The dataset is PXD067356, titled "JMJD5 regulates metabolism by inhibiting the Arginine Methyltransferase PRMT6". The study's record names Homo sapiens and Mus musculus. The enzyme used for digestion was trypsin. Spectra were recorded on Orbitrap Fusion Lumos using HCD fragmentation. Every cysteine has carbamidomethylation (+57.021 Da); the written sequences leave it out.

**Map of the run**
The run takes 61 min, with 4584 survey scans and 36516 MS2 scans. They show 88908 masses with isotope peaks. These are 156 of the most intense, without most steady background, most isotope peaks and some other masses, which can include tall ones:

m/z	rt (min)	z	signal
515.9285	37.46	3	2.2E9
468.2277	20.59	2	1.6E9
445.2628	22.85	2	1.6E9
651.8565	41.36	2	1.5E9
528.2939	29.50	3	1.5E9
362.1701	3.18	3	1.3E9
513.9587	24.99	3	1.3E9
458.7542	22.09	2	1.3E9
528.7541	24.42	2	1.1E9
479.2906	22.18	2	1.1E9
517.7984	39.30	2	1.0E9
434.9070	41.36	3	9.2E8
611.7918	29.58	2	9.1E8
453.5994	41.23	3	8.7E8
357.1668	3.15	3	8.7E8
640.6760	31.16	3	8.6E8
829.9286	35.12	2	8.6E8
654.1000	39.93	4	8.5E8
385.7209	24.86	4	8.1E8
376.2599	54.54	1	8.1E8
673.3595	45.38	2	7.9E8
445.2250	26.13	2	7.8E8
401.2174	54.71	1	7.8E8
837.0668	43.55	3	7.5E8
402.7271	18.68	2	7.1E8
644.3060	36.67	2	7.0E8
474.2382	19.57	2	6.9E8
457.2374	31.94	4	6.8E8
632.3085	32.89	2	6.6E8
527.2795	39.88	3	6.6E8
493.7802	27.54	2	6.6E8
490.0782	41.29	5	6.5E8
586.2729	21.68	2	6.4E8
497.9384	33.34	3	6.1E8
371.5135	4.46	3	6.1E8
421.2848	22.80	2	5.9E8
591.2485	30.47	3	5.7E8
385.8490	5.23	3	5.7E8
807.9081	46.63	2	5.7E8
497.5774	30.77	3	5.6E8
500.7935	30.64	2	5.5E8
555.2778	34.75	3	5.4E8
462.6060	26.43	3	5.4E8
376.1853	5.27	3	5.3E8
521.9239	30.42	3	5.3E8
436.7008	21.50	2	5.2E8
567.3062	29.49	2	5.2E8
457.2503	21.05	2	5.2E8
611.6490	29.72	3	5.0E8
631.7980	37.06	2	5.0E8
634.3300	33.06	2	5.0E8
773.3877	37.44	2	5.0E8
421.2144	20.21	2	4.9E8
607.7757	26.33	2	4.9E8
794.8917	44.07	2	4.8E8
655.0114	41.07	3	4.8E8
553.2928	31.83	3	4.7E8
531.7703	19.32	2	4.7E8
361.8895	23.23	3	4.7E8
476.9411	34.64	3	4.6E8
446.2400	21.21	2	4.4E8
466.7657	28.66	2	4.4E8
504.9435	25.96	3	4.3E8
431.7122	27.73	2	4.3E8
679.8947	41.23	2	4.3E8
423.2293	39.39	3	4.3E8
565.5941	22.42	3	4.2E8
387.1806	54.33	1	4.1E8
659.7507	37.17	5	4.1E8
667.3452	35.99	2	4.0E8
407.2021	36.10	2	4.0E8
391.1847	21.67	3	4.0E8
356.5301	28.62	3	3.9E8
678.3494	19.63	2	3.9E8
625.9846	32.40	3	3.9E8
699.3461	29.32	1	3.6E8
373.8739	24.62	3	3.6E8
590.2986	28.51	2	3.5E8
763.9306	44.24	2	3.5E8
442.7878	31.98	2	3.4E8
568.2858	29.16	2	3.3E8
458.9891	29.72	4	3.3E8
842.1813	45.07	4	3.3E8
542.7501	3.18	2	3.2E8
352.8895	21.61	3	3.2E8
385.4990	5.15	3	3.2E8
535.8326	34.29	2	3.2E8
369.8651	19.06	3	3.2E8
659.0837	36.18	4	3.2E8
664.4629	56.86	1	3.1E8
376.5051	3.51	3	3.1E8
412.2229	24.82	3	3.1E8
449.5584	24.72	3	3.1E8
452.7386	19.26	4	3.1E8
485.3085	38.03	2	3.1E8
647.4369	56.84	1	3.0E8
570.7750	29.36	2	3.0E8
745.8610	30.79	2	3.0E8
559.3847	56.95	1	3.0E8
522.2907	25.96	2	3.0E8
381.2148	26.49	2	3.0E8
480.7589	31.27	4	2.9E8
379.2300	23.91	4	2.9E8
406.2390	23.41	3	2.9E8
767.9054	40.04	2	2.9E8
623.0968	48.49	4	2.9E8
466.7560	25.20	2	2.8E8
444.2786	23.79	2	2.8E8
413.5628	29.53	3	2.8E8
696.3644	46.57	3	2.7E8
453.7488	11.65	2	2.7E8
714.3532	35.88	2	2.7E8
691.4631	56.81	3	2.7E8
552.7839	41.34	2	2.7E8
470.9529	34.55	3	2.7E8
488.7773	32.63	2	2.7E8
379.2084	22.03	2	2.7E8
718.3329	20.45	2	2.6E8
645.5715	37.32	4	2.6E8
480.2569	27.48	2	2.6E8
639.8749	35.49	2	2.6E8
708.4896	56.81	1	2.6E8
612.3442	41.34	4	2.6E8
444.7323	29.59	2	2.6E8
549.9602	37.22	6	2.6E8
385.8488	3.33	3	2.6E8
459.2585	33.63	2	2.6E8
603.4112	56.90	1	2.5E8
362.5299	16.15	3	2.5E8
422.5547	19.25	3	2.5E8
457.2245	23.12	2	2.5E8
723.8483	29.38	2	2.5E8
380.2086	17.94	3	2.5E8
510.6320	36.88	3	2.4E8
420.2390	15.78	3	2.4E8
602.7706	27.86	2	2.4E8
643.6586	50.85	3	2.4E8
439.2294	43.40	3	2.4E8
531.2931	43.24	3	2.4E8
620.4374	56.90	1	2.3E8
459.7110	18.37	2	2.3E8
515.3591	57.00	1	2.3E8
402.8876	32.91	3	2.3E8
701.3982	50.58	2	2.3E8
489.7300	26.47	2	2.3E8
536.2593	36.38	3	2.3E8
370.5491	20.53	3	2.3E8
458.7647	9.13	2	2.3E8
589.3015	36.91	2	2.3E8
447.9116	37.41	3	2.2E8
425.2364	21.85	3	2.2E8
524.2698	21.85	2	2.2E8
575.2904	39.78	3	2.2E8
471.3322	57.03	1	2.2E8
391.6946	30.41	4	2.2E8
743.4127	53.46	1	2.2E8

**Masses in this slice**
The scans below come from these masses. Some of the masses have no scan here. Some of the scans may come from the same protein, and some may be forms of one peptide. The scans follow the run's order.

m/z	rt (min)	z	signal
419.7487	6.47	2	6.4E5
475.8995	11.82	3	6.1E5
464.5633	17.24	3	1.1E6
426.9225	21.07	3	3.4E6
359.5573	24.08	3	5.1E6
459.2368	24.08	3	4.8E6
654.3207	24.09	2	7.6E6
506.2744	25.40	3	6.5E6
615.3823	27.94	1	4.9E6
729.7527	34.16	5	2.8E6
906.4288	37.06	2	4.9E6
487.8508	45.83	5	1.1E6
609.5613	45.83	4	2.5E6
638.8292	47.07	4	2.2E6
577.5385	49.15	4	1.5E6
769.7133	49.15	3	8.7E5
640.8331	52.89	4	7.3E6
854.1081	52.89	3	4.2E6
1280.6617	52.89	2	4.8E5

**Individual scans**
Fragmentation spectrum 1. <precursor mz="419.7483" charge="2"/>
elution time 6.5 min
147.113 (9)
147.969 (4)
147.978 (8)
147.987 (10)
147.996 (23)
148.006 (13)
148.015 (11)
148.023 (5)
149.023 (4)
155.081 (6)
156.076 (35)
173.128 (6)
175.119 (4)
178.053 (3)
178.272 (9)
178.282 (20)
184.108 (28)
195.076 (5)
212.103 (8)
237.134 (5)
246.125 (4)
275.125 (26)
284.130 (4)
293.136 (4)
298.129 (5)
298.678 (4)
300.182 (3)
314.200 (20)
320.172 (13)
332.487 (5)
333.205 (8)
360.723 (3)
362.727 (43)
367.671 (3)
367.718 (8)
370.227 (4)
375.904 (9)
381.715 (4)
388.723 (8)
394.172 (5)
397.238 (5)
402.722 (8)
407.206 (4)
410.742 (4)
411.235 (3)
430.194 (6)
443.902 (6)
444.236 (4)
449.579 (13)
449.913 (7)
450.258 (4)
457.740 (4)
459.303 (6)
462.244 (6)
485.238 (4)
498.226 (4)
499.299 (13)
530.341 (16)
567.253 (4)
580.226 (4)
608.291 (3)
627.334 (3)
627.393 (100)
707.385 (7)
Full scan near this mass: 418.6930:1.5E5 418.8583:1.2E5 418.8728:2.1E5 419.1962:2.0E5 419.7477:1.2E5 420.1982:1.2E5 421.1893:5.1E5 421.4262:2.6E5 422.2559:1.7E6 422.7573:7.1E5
Top hit: NPPAGVRK [fairly confident]
Interpreted peaks: 147.113 (y1+); 184.108 (a2+); 195.076 (b2-NH3+); 212.103 (b2+); 314.200 (y6++); 362.727 (y7++); 410.742 (precursor-H2O++); 411.235 (precursor-NH3++); 459.303 (y4+); 530.341 (y5+); 627.393 (y6+)

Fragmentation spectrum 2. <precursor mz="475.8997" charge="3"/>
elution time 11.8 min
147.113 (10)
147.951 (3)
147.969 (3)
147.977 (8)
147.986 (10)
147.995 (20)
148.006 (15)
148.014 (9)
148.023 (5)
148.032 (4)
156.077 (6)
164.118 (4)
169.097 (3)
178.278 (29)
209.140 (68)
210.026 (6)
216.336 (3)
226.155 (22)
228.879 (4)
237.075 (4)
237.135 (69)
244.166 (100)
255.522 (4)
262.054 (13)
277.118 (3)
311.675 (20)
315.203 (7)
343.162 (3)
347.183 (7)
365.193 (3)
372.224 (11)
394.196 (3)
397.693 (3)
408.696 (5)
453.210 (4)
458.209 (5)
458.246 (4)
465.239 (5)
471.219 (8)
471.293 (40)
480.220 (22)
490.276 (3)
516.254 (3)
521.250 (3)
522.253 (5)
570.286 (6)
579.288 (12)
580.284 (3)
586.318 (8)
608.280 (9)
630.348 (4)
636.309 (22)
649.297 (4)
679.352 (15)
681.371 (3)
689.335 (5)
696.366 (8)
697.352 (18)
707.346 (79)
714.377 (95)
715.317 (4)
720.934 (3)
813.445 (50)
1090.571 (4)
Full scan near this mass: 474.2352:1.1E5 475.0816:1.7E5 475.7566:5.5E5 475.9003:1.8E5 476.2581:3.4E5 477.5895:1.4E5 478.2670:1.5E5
Top hit: no reliable match
Part of the spectrum fits: HVQDVGAPK/2 at m/z 475.76, with 147.113 (y1+); 237.135 (b2+); 244.166 (y2+); 315.203 (y3+); 365.193 (b3+); 372.224 (y4+); 471.293 (y5+); 480.220 (b4+); 579.288 (b5+); 586.318 (y6+); 636.309 (b6+); 707.346 (b7+); 714.377 (y7+); 813.445 (y8+)

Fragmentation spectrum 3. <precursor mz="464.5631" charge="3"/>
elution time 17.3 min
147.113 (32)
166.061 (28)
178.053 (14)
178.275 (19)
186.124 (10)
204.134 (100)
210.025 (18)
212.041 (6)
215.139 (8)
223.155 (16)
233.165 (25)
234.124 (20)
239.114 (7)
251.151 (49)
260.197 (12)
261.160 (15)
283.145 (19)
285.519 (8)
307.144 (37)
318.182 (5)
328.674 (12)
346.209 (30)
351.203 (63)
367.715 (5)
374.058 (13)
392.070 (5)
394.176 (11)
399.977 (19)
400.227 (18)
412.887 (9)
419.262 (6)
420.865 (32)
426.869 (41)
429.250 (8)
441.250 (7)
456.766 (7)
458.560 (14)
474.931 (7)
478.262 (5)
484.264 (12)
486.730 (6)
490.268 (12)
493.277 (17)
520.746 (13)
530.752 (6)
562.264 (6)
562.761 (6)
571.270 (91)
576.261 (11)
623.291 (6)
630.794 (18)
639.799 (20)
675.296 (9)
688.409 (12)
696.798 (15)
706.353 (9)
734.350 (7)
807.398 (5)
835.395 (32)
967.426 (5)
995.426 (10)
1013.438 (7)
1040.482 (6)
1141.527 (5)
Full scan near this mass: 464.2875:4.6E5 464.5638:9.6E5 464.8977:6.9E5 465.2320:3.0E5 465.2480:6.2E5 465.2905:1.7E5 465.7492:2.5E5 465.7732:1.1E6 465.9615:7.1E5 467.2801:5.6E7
Top hit: IHTGERVYECK [confident]
Interpreted peaks: 147.113 (y1+); 223.155 (a2+); 251.151 (b2+); 307.144 (y2+); 426.869 (y10+++); 458.560 (precursor-H2O+++); 520.746 (y8++); 562.264 (y9-H2O++); 562.761 (y9-NH3++); 571.270 (y9++); 623.291 (b10++); 630.794 (y10-H2O++); 639.799 (y10++); 1040.482 (y8+); 1141.527 (y9+)

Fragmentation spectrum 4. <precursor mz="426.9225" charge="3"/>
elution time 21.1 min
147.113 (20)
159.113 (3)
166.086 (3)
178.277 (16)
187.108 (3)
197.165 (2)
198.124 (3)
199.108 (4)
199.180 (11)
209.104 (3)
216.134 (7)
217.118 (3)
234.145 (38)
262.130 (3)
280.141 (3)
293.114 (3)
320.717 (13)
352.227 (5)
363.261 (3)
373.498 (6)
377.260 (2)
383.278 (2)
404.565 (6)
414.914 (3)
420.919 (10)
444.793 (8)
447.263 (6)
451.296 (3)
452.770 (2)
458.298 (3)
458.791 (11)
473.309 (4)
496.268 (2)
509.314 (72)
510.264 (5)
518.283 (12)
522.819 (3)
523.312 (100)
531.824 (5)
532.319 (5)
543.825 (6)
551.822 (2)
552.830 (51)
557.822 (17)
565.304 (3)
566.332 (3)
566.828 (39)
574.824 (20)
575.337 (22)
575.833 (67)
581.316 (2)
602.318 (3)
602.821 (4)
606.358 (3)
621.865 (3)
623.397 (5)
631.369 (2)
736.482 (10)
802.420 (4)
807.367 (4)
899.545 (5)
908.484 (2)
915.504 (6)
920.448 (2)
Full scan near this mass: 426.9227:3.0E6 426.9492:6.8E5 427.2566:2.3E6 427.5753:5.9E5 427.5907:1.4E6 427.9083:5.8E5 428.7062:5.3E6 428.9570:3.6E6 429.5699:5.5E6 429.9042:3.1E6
Top hit: IIRTRIYESK [confident]
Interpreted peaks: 147.113 (y1+); 199.180 (a2+); 216.134 (y2-H2O+); 217.118 (y2-NH3+); 234.145 (y2+); 293.114 (internal-YE); 320.717 (b5++); 377.260 (b6++); 383.278 (b3+); 420.919 (precursor-H2O+++); 458.791 (b7++); 518.283 (y8-NH3++); 523.312 (b8++); 557.822 (b9-H2O++); 566.828 (b9++); 574.824 (y9-NH3++); 623.397 (b5-NH3+); 736.482 (b6-NH3+); 899.545 (b7-NH3+)

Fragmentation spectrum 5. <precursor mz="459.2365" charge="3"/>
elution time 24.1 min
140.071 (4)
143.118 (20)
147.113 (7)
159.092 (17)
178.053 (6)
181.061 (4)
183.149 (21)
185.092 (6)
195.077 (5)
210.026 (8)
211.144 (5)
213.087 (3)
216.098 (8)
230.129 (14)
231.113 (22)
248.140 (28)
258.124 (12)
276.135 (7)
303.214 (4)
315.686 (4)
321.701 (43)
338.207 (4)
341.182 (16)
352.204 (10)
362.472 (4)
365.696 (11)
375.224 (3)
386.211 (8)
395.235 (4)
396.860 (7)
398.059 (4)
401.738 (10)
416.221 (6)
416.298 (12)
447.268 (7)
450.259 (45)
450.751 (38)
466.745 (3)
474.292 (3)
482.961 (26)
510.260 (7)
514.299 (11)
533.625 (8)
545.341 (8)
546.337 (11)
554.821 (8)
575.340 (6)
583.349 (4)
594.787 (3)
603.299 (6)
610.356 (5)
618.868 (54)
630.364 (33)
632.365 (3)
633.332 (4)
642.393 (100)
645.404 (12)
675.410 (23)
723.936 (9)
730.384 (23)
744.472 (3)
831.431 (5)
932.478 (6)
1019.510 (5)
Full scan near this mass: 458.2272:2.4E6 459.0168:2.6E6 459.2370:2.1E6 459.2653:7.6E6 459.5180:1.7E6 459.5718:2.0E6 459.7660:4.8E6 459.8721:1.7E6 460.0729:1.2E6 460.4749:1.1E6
Top hit: GIWSTTPSNERK [confident]
Interpreted peaks: 143.118 (a2+); 147.113 (y1+); 159.092 (immonium W); 303.214 (y2+); 365.696 (y6++); 416.221 (y7++); 466.745 (y8++); 510.260 (y9++); 594.787 (y10-NH3++); 603.299 (y10++); 633.332 (y5+); 730.384 (y6+); 831.431 (y7+); 932.478 (y8+); 1019.510 (y9+)

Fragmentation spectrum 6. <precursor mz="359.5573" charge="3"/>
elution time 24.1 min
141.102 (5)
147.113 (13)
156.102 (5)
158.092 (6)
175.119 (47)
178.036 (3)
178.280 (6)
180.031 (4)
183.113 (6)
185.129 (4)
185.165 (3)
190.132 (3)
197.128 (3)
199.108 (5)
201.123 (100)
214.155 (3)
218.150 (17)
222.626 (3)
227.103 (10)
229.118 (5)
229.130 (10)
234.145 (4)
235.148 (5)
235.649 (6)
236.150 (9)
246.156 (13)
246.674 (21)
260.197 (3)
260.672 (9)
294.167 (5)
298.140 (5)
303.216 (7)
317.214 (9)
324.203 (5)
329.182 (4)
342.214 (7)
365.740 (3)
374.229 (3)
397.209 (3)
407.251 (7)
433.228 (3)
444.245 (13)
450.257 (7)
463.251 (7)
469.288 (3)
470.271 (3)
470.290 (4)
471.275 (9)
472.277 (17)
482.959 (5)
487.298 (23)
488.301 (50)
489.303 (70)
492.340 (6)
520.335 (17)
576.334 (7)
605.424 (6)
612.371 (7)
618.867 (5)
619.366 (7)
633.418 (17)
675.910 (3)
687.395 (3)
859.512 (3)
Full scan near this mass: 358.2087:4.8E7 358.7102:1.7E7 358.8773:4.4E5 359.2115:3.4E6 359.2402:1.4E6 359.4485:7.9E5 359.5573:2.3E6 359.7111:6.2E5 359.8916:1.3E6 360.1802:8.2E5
Top hit: HRLILPEAK [confident]
Interpreted peaks: 147.113 (y1+); 201.123 (y2-NH3+); 218.150 (y2+); 222.626 (y4++); 260.672 (b4++); 294.167 (b2+); 298.140 (internal-PEA); 317.214 (b5++); 329.182 (y3-H2O+); 365.740 (b6++); 407.251 (b3+); 444.245 (y4+); 492.340 (a4+); 520.335 (b4+); 605.424 (a5+); 633.418 (b5+); 859.512 (b7+)

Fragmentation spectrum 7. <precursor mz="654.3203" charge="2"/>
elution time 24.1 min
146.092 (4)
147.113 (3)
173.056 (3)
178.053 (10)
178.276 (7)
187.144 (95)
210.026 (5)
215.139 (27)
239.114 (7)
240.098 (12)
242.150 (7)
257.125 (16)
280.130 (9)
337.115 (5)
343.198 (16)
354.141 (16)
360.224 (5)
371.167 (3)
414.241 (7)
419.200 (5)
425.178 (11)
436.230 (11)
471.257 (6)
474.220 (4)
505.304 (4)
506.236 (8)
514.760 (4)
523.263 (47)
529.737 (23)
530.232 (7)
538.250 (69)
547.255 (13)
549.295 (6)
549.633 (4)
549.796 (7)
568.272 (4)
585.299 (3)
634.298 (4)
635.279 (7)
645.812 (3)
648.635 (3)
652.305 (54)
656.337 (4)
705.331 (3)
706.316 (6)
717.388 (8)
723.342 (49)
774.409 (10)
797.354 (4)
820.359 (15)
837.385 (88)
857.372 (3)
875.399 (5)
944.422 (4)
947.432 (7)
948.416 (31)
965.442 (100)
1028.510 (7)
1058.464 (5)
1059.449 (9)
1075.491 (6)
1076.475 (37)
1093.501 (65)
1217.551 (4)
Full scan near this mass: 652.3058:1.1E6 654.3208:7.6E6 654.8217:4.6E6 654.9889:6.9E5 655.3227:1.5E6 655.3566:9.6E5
Top hit: TLQQNAESRFN [confident]
Interpreted peaks: 187.144 (a2+); 215.139 (b2+); 242.150 (internal-LQ); 257.125 (internal-QQ); 280.130 (y2+); 343.198 (b3+); 371.167 (internal-QQN); 419.200 (y7++); 436.230 (y3+); 471.257 (b4+); 474.220 (y8-H2O++); 506.236 (y4-NH3+); 514.760 (b9++); 523.263 (y4+); 538.250 (y9-H2O++); 547.255 (y9++); 568.272 (b5-NH3+); 585.299 (b5+); 634.298 (y5-H2O+); 635.279 (y5-NH3+); 645.812 (precursor-NH3++); 652.305 (y5+); 656.337 (b6+); 705.331 (y6-H2O+); 706.316 (y6-NH3+); 723.342 (y6+); 820.359 (y7-NH3+); 837.385 (y7+); 947.432 (y8-H2O+); 948.416 (y8-NH3+); 965.442 (y8+); 1028.510 (b9+); 1075.491 (y9-H2O+); 1076.475 (y9-NH3+); 1093.501 (y9+)

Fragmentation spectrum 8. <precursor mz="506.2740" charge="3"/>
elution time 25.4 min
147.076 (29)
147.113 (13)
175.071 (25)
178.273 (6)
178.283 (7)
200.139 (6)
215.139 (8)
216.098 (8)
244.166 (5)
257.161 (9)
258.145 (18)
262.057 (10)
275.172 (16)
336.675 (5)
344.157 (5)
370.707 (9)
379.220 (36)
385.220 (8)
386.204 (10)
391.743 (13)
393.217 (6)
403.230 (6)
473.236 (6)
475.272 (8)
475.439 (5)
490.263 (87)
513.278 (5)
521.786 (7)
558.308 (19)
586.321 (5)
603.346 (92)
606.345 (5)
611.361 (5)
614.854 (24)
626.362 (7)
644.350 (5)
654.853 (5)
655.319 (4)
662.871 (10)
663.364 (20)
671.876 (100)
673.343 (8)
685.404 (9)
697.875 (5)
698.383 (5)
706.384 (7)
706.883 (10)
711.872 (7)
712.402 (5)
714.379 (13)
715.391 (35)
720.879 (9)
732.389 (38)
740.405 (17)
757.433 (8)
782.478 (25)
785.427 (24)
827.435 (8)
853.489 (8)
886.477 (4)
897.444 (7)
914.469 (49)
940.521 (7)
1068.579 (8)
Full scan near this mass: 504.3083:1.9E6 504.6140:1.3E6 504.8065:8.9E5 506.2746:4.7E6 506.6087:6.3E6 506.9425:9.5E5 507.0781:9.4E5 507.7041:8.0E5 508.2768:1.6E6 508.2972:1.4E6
Top hit: SSNLRNLEISQQK [confident]
Interpreted peaks: 147.076 (a2+); 147.113 (y1+); 175.071 (b2+); 216.098 (internal-SQ); 257.161 (y2-H2O+); 258.145 (y2-NH3+); 275.172 (y2+); 336.675 (b6++); 344.157 (internal-SQQ); 385.220 (y3-H2O+); 386.204 (y3-NH3+); 393.217 (b7++); 403.230 (y3+); 473.236 (y4-NH3+); 490.263 (y4+); 513.278 (internal-RNLE); 586.321 (y5-NH3+); 603.346 (y5+); 606.345 (y10-NH3++); 614.854 (y10++); 655.319 (b6-NH3+); 662.871 (y11-H2O++); 663.364 (y11-NH3++); 671.876 (y11++); 706.384 (y12-H2O++); 706.883 (y12-NH3++); 714.379 (y6-H2O+); 715.391 (y12++); 732.389 (y6+); 757.433 (a7+); 785.427 (b7+); 886.477 (a8+); 897.444 (b8-NH3+); 914.469 (b8+)

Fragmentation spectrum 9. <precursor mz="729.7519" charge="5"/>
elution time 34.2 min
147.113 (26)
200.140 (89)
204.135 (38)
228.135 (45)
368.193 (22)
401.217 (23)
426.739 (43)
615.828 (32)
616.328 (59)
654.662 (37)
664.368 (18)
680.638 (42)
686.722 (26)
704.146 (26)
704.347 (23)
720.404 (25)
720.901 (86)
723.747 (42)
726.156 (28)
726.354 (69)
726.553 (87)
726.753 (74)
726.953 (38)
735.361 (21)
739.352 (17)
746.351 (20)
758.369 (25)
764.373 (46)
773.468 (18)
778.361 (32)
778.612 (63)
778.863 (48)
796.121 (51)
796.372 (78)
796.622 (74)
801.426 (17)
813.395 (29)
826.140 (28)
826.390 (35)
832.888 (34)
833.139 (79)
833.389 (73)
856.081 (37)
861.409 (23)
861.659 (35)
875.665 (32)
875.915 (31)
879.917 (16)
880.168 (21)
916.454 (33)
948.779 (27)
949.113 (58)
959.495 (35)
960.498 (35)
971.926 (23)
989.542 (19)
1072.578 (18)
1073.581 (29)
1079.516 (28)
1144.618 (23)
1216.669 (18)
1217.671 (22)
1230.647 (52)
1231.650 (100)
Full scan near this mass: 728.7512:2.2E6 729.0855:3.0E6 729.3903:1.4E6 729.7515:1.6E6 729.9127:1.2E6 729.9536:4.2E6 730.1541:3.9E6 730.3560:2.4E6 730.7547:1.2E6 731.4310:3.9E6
Top hit: ERVVRPDSELGERPPEDNQSFQYDHEAFLGK [fairly confident]
Interpreted peaks: 147.113 (y1+); 204.135 (y2+); 368.193 (b3-NH3+); 401.217 (y7++); 426.739 (b7++); 654.662 (b17+++); 664.368 (y6+); 726.156 (precursor-H2O^5); 726.354 (precursor-NH3^5); 726.553 (precursor-NH3^5 M+1); 726.753 (precursor-NH3^5 M+2); 726.953 (precursor-NH3^5 M+3); 735.361 (b19+++); 764.373 (b20+++); 801.426 (y7+); 813.395 (b21+++); 833.389 (y14-H2O++); 856.081 (b22+++); 916.454 (y8+); 948.779 (b24+++); 949.113 (b24+++ M+1); 1079.516 (y9+)

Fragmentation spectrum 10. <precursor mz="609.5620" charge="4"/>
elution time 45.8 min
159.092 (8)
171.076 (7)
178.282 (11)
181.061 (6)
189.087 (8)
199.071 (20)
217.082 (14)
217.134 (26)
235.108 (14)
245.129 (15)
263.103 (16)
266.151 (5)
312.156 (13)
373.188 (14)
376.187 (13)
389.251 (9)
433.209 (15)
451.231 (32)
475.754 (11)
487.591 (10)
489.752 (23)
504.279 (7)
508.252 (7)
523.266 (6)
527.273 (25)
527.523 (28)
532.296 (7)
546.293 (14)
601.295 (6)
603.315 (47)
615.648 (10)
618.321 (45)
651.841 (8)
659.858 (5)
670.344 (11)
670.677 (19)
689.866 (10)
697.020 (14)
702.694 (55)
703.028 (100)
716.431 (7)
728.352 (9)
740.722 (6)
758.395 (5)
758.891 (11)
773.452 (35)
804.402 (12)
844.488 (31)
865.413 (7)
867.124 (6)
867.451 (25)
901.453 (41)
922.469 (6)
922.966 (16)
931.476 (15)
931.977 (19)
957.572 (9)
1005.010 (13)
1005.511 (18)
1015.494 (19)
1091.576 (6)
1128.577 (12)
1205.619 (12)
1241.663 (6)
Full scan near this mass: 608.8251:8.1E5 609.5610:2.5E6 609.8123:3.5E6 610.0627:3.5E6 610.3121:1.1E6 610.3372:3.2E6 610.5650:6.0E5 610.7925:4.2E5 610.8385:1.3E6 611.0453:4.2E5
Top hit: ESLPFQFAHHLLNPWNDNKK [confident]
Interpreted peaks: 159.092 (immonium W); 189.087 (a2+); 199.071 (b2-H2O+); 217.082 (b2+); 217.134 (internal-PF-CO); 245.129 (internal-PF); 312.156 (b3-H2O+); 373.188 (internal-PFQ); 389.251 (y3+); 451.231 (y7++); 504.279 (y4+); 508.252 (y8++); 527.273 (y17++++); 527.523 (y17++++ M+1); 601.295 (y5-NH3+); 618.321 (y5+); 670.344 (y16+++); 670.677 (y16+++ M+1); 689.866 (y11++); 702.694 (y17+++); 703.028 (y17+++ M+1); 728.352 (internal-PFQFAH); 758.395 (y12++); 758.891 (b13-H2O++); 804.402 (y6+); 867.451 (y14++); 901.453 (y7+); 922.469 (y15-H2O++); 922.966 (y15-NH3++); 931.476 (y15++); 931.977 (y15++ M+1); 1005.010 (y16++); 1005.511 (y16++ M+1); 1015.494 (y8+); 1128.577 (y9+); 1241.663 (y10+)
Another precursor seems to contribute: DFLAGGVAAAISK/2 at m/z 610.34, with 263.103 (b2+); 376.187 (b3+); 716.431 (y8+); 773.452 (y9+); 844.488 (y10+); 957.572 (y11+)

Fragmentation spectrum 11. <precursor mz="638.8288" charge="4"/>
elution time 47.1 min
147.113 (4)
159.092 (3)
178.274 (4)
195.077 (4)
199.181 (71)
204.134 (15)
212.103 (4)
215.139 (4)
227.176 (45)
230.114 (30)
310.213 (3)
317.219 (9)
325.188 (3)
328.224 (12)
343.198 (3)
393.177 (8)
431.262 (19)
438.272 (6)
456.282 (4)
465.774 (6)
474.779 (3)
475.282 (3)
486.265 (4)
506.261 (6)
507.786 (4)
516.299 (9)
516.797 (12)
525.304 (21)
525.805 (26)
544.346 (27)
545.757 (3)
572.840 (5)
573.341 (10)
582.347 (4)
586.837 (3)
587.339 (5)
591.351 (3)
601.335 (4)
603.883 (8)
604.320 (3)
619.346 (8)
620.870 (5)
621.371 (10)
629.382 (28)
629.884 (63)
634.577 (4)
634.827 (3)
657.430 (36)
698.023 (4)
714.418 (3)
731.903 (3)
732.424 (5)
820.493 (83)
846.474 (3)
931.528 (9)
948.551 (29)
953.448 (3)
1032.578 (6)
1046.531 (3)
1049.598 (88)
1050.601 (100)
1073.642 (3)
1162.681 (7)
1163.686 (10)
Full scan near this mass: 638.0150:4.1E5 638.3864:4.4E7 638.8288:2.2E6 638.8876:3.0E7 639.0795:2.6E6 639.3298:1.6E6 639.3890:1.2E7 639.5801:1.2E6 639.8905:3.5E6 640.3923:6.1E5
Top hit: RFTAGAFSDHMALLRAFQAWQK [tentative]
Interpreted peaks: 147.113 (y1+); 159.092 (immonium W); 545.757 (b10++); 604.320 (b6+); 634.577 (precursor-NH3++++); 634.827 (precursor-NH3++++ M+1); 698.023 (b19+++); 731.903 (y12++); 953.448 (b9+); 1046.531 (b19++)
Another precursor seems to contribute: LLTQYILNLGK/2 at m/z 638.39, with 204.134 (y2+); 227.176 (b2+); 317.219 (y3+); 328.224 (b3+); 431.262 (y4+); 456.282 (b4+); 544.346 (y5+); 619.346 (b5+); 657.430 (y6+); 820.493 (y7+); 948.551 (y8+); 1049.598 (y9+); 1162.681 (y10+)

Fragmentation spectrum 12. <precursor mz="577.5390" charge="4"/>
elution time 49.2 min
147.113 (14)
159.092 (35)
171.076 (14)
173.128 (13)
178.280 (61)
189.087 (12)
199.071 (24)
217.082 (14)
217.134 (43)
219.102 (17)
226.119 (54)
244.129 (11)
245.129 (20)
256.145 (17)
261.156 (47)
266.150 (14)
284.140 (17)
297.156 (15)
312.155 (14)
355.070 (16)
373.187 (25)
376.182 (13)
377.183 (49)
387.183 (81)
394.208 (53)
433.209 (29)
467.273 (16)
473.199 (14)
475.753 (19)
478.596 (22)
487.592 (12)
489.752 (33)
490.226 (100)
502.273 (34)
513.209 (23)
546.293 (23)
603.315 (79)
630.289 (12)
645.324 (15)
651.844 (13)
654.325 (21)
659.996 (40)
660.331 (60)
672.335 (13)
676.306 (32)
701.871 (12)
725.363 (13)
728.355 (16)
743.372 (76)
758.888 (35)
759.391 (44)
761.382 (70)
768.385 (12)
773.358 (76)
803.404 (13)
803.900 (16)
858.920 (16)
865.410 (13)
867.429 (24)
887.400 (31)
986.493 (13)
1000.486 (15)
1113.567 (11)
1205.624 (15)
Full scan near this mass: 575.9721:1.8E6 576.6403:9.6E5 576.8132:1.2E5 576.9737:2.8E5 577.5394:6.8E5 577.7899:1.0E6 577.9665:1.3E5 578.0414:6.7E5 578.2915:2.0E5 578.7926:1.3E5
Relative to scan 10, this peptide measures about 128.09 Da lighter. The peaks in common include that scan's b2+. Moved by the same mass: scan 10's y3+ to 261.156 (y2+ here), y4+ to 376.182 (y3+ here), y5+ to 490.226 (y4+ here), y6+ to 676.306 (y5+ here), y7+ to 773.358 (y6+ here).
Top hit: ESLPFQFAHHLLNPWNDNK [confident]
Interpreted peaks: 147.113 (y1+); 159.092 (immonium W); 189.087 (a2+); 199.071 (b2-H2O+); 217.082 (b2+); 217.134 (internal-PF-CO); 244.129 (y2-NH3+); 245.129 (internal-PF); 256.145 (internal-PW-CO); 261.156 (y2+); 284.140 (internal-PW); 312.155 (b3-H2O+); 373.187 (internal-PFQ); 376.182 (y3+); 387.183 (y6++); 473.199 (y4-NH3+); 490.226 (y4+); 513.209 (internal-PWND); 645.324 (b11-H2O++); 654.325 (b11++); 659.996 (y16+++); 660.331 (y16+++ M+1); 676.306 (y5+); 701.871 (b12-H2O++); 728.355 (internal-PFQFAH); 758.888 (b13-H2O++); 759.391 (b13-H2O++ M+1); 773.358 (y6+); 803.404 (y13++); 803.900 (y13++ M+1); 858.920 (y14-NH3++); 867.429 (y14++); 887.400 (y7+); 1000.486 (y8+); 1113.567 (y9+)

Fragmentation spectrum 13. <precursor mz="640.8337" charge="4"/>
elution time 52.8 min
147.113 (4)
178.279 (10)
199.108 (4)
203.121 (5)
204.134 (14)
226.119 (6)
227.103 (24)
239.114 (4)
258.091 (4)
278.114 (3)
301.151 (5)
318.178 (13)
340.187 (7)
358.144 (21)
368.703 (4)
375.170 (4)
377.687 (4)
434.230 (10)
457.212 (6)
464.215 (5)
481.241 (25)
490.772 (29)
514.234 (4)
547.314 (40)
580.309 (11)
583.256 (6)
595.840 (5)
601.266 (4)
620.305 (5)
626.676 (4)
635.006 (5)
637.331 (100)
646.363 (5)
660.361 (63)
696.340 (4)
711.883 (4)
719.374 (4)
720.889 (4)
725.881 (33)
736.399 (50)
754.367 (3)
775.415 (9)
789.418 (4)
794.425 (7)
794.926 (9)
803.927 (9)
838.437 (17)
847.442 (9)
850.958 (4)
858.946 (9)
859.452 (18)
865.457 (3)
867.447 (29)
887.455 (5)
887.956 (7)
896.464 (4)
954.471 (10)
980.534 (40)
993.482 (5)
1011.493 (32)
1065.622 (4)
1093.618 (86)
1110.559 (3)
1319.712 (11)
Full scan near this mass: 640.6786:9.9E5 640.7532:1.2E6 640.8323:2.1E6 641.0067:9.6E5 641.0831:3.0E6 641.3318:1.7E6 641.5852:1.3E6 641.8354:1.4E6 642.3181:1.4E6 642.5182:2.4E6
Top hit: THLRDMIILPEMVGSMVGVYNGK [confident]
Interpreted peaks: 147.113 (y1+); 199.108 (internal-PE-CO); 204.134 (y2+); 227.103 (internal-PE); 239.114 (b2+); 278.114 (internal-YN); 301.151 (y3-NH3+); 318.178 (y3+); 340.187 (internal-LPE); 358.144 (internal-PEM); 368.703 (y7++); 375.170 (internal-MVGS); 377.687 (b6++); 434.230 (b7++); 457.212 (internal-PEMV); 464.215 (y4-NH3+); 481.241 (y4+); 490.772 (b8++); 514.234 (internal-PEMVG); 547.314 (b9++); 580.309 (y5+); 595.840 (b10++); 601.266 (internal-PEMVGS); 620.305 (y6-NH3+); 637.331 (y6+); 660.361 (b11++); 719.374 (y7-NH3+); 725.881 (b12++); 736.399 (y7+); 754.367 (b6+); 775.415 (b13++); 794.926 (b14-H2O++); 803.927 (b14++); 838.437 (b15-H2O++); 847.442 (b15++); 867.447 (b7+); 954.471 (y9+); 980.534 (b8+); 993.482 (y10-H2O+); 1011.493 (y10+); 1065.622 (a9+); 1093.618 (b9+); 1110.559 (y11+); 1319.712 (b11+)

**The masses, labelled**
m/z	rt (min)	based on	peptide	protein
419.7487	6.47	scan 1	NPPAGVRK	YTHDC2
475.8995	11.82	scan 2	unknown	-
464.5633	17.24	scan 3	IHTGERVYECK	ZNF623
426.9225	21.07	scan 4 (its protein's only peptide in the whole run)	IIRTRIYESK	PRPF38A (rests on one peptide)
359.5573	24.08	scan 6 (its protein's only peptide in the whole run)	HRLILPEAK	OBSL1 (rests on one peptide)
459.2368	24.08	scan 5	GIWSTTPSNERK	YTHDC2
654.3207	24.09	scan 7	TLQQNAESRFN	BAG2
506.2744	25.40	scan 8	SSNLRNLEISQQK	YTHDC2
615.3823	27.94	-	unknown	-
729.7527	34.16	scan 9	ERVVRPDSELGERPPEDNQSFQYDHEAFLGK	RCN1
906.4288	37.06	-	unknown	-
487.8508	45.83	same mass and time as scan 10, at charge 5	ESLPFQFAHHLLNPWNDNKK	YTHDC2
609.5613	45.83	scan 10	ESLPFQFAHHLLNPWNDNKK	YTHDC2
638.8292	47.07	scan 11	RFTAGAFSDHMALLRAFQAWQK (uncertain)	YTHDC2, if the peptide is right
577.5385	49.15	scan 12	ESLPFQFAHHLLNPWNDNK	YTHDC2
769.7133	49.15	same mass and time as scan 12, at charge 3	ESLPFQFAHHLLNPWNDNK	YTHDC2
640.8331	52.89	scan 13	THLRDMIILPEMVGSMVGVYNGK	RPS15
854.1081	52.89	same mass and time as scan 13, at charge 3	THLRDMIILPEMVGSMVGVYNGK	RPS15
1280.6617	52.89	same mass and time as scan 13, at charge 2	THLRDMIILPEMVGSMVGVYNGK	RPS15

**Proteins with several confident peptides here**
- Scans 1, 5, 8, 10 and 12: 5 peptides of 3'-5' RNA helicase YTHDC2 (YTHDC2, Q9H6S0). These scans cover residues 676-683, 1295-1319 and 1377-1396 of its 1430 residues. Scan 11 may belong here too.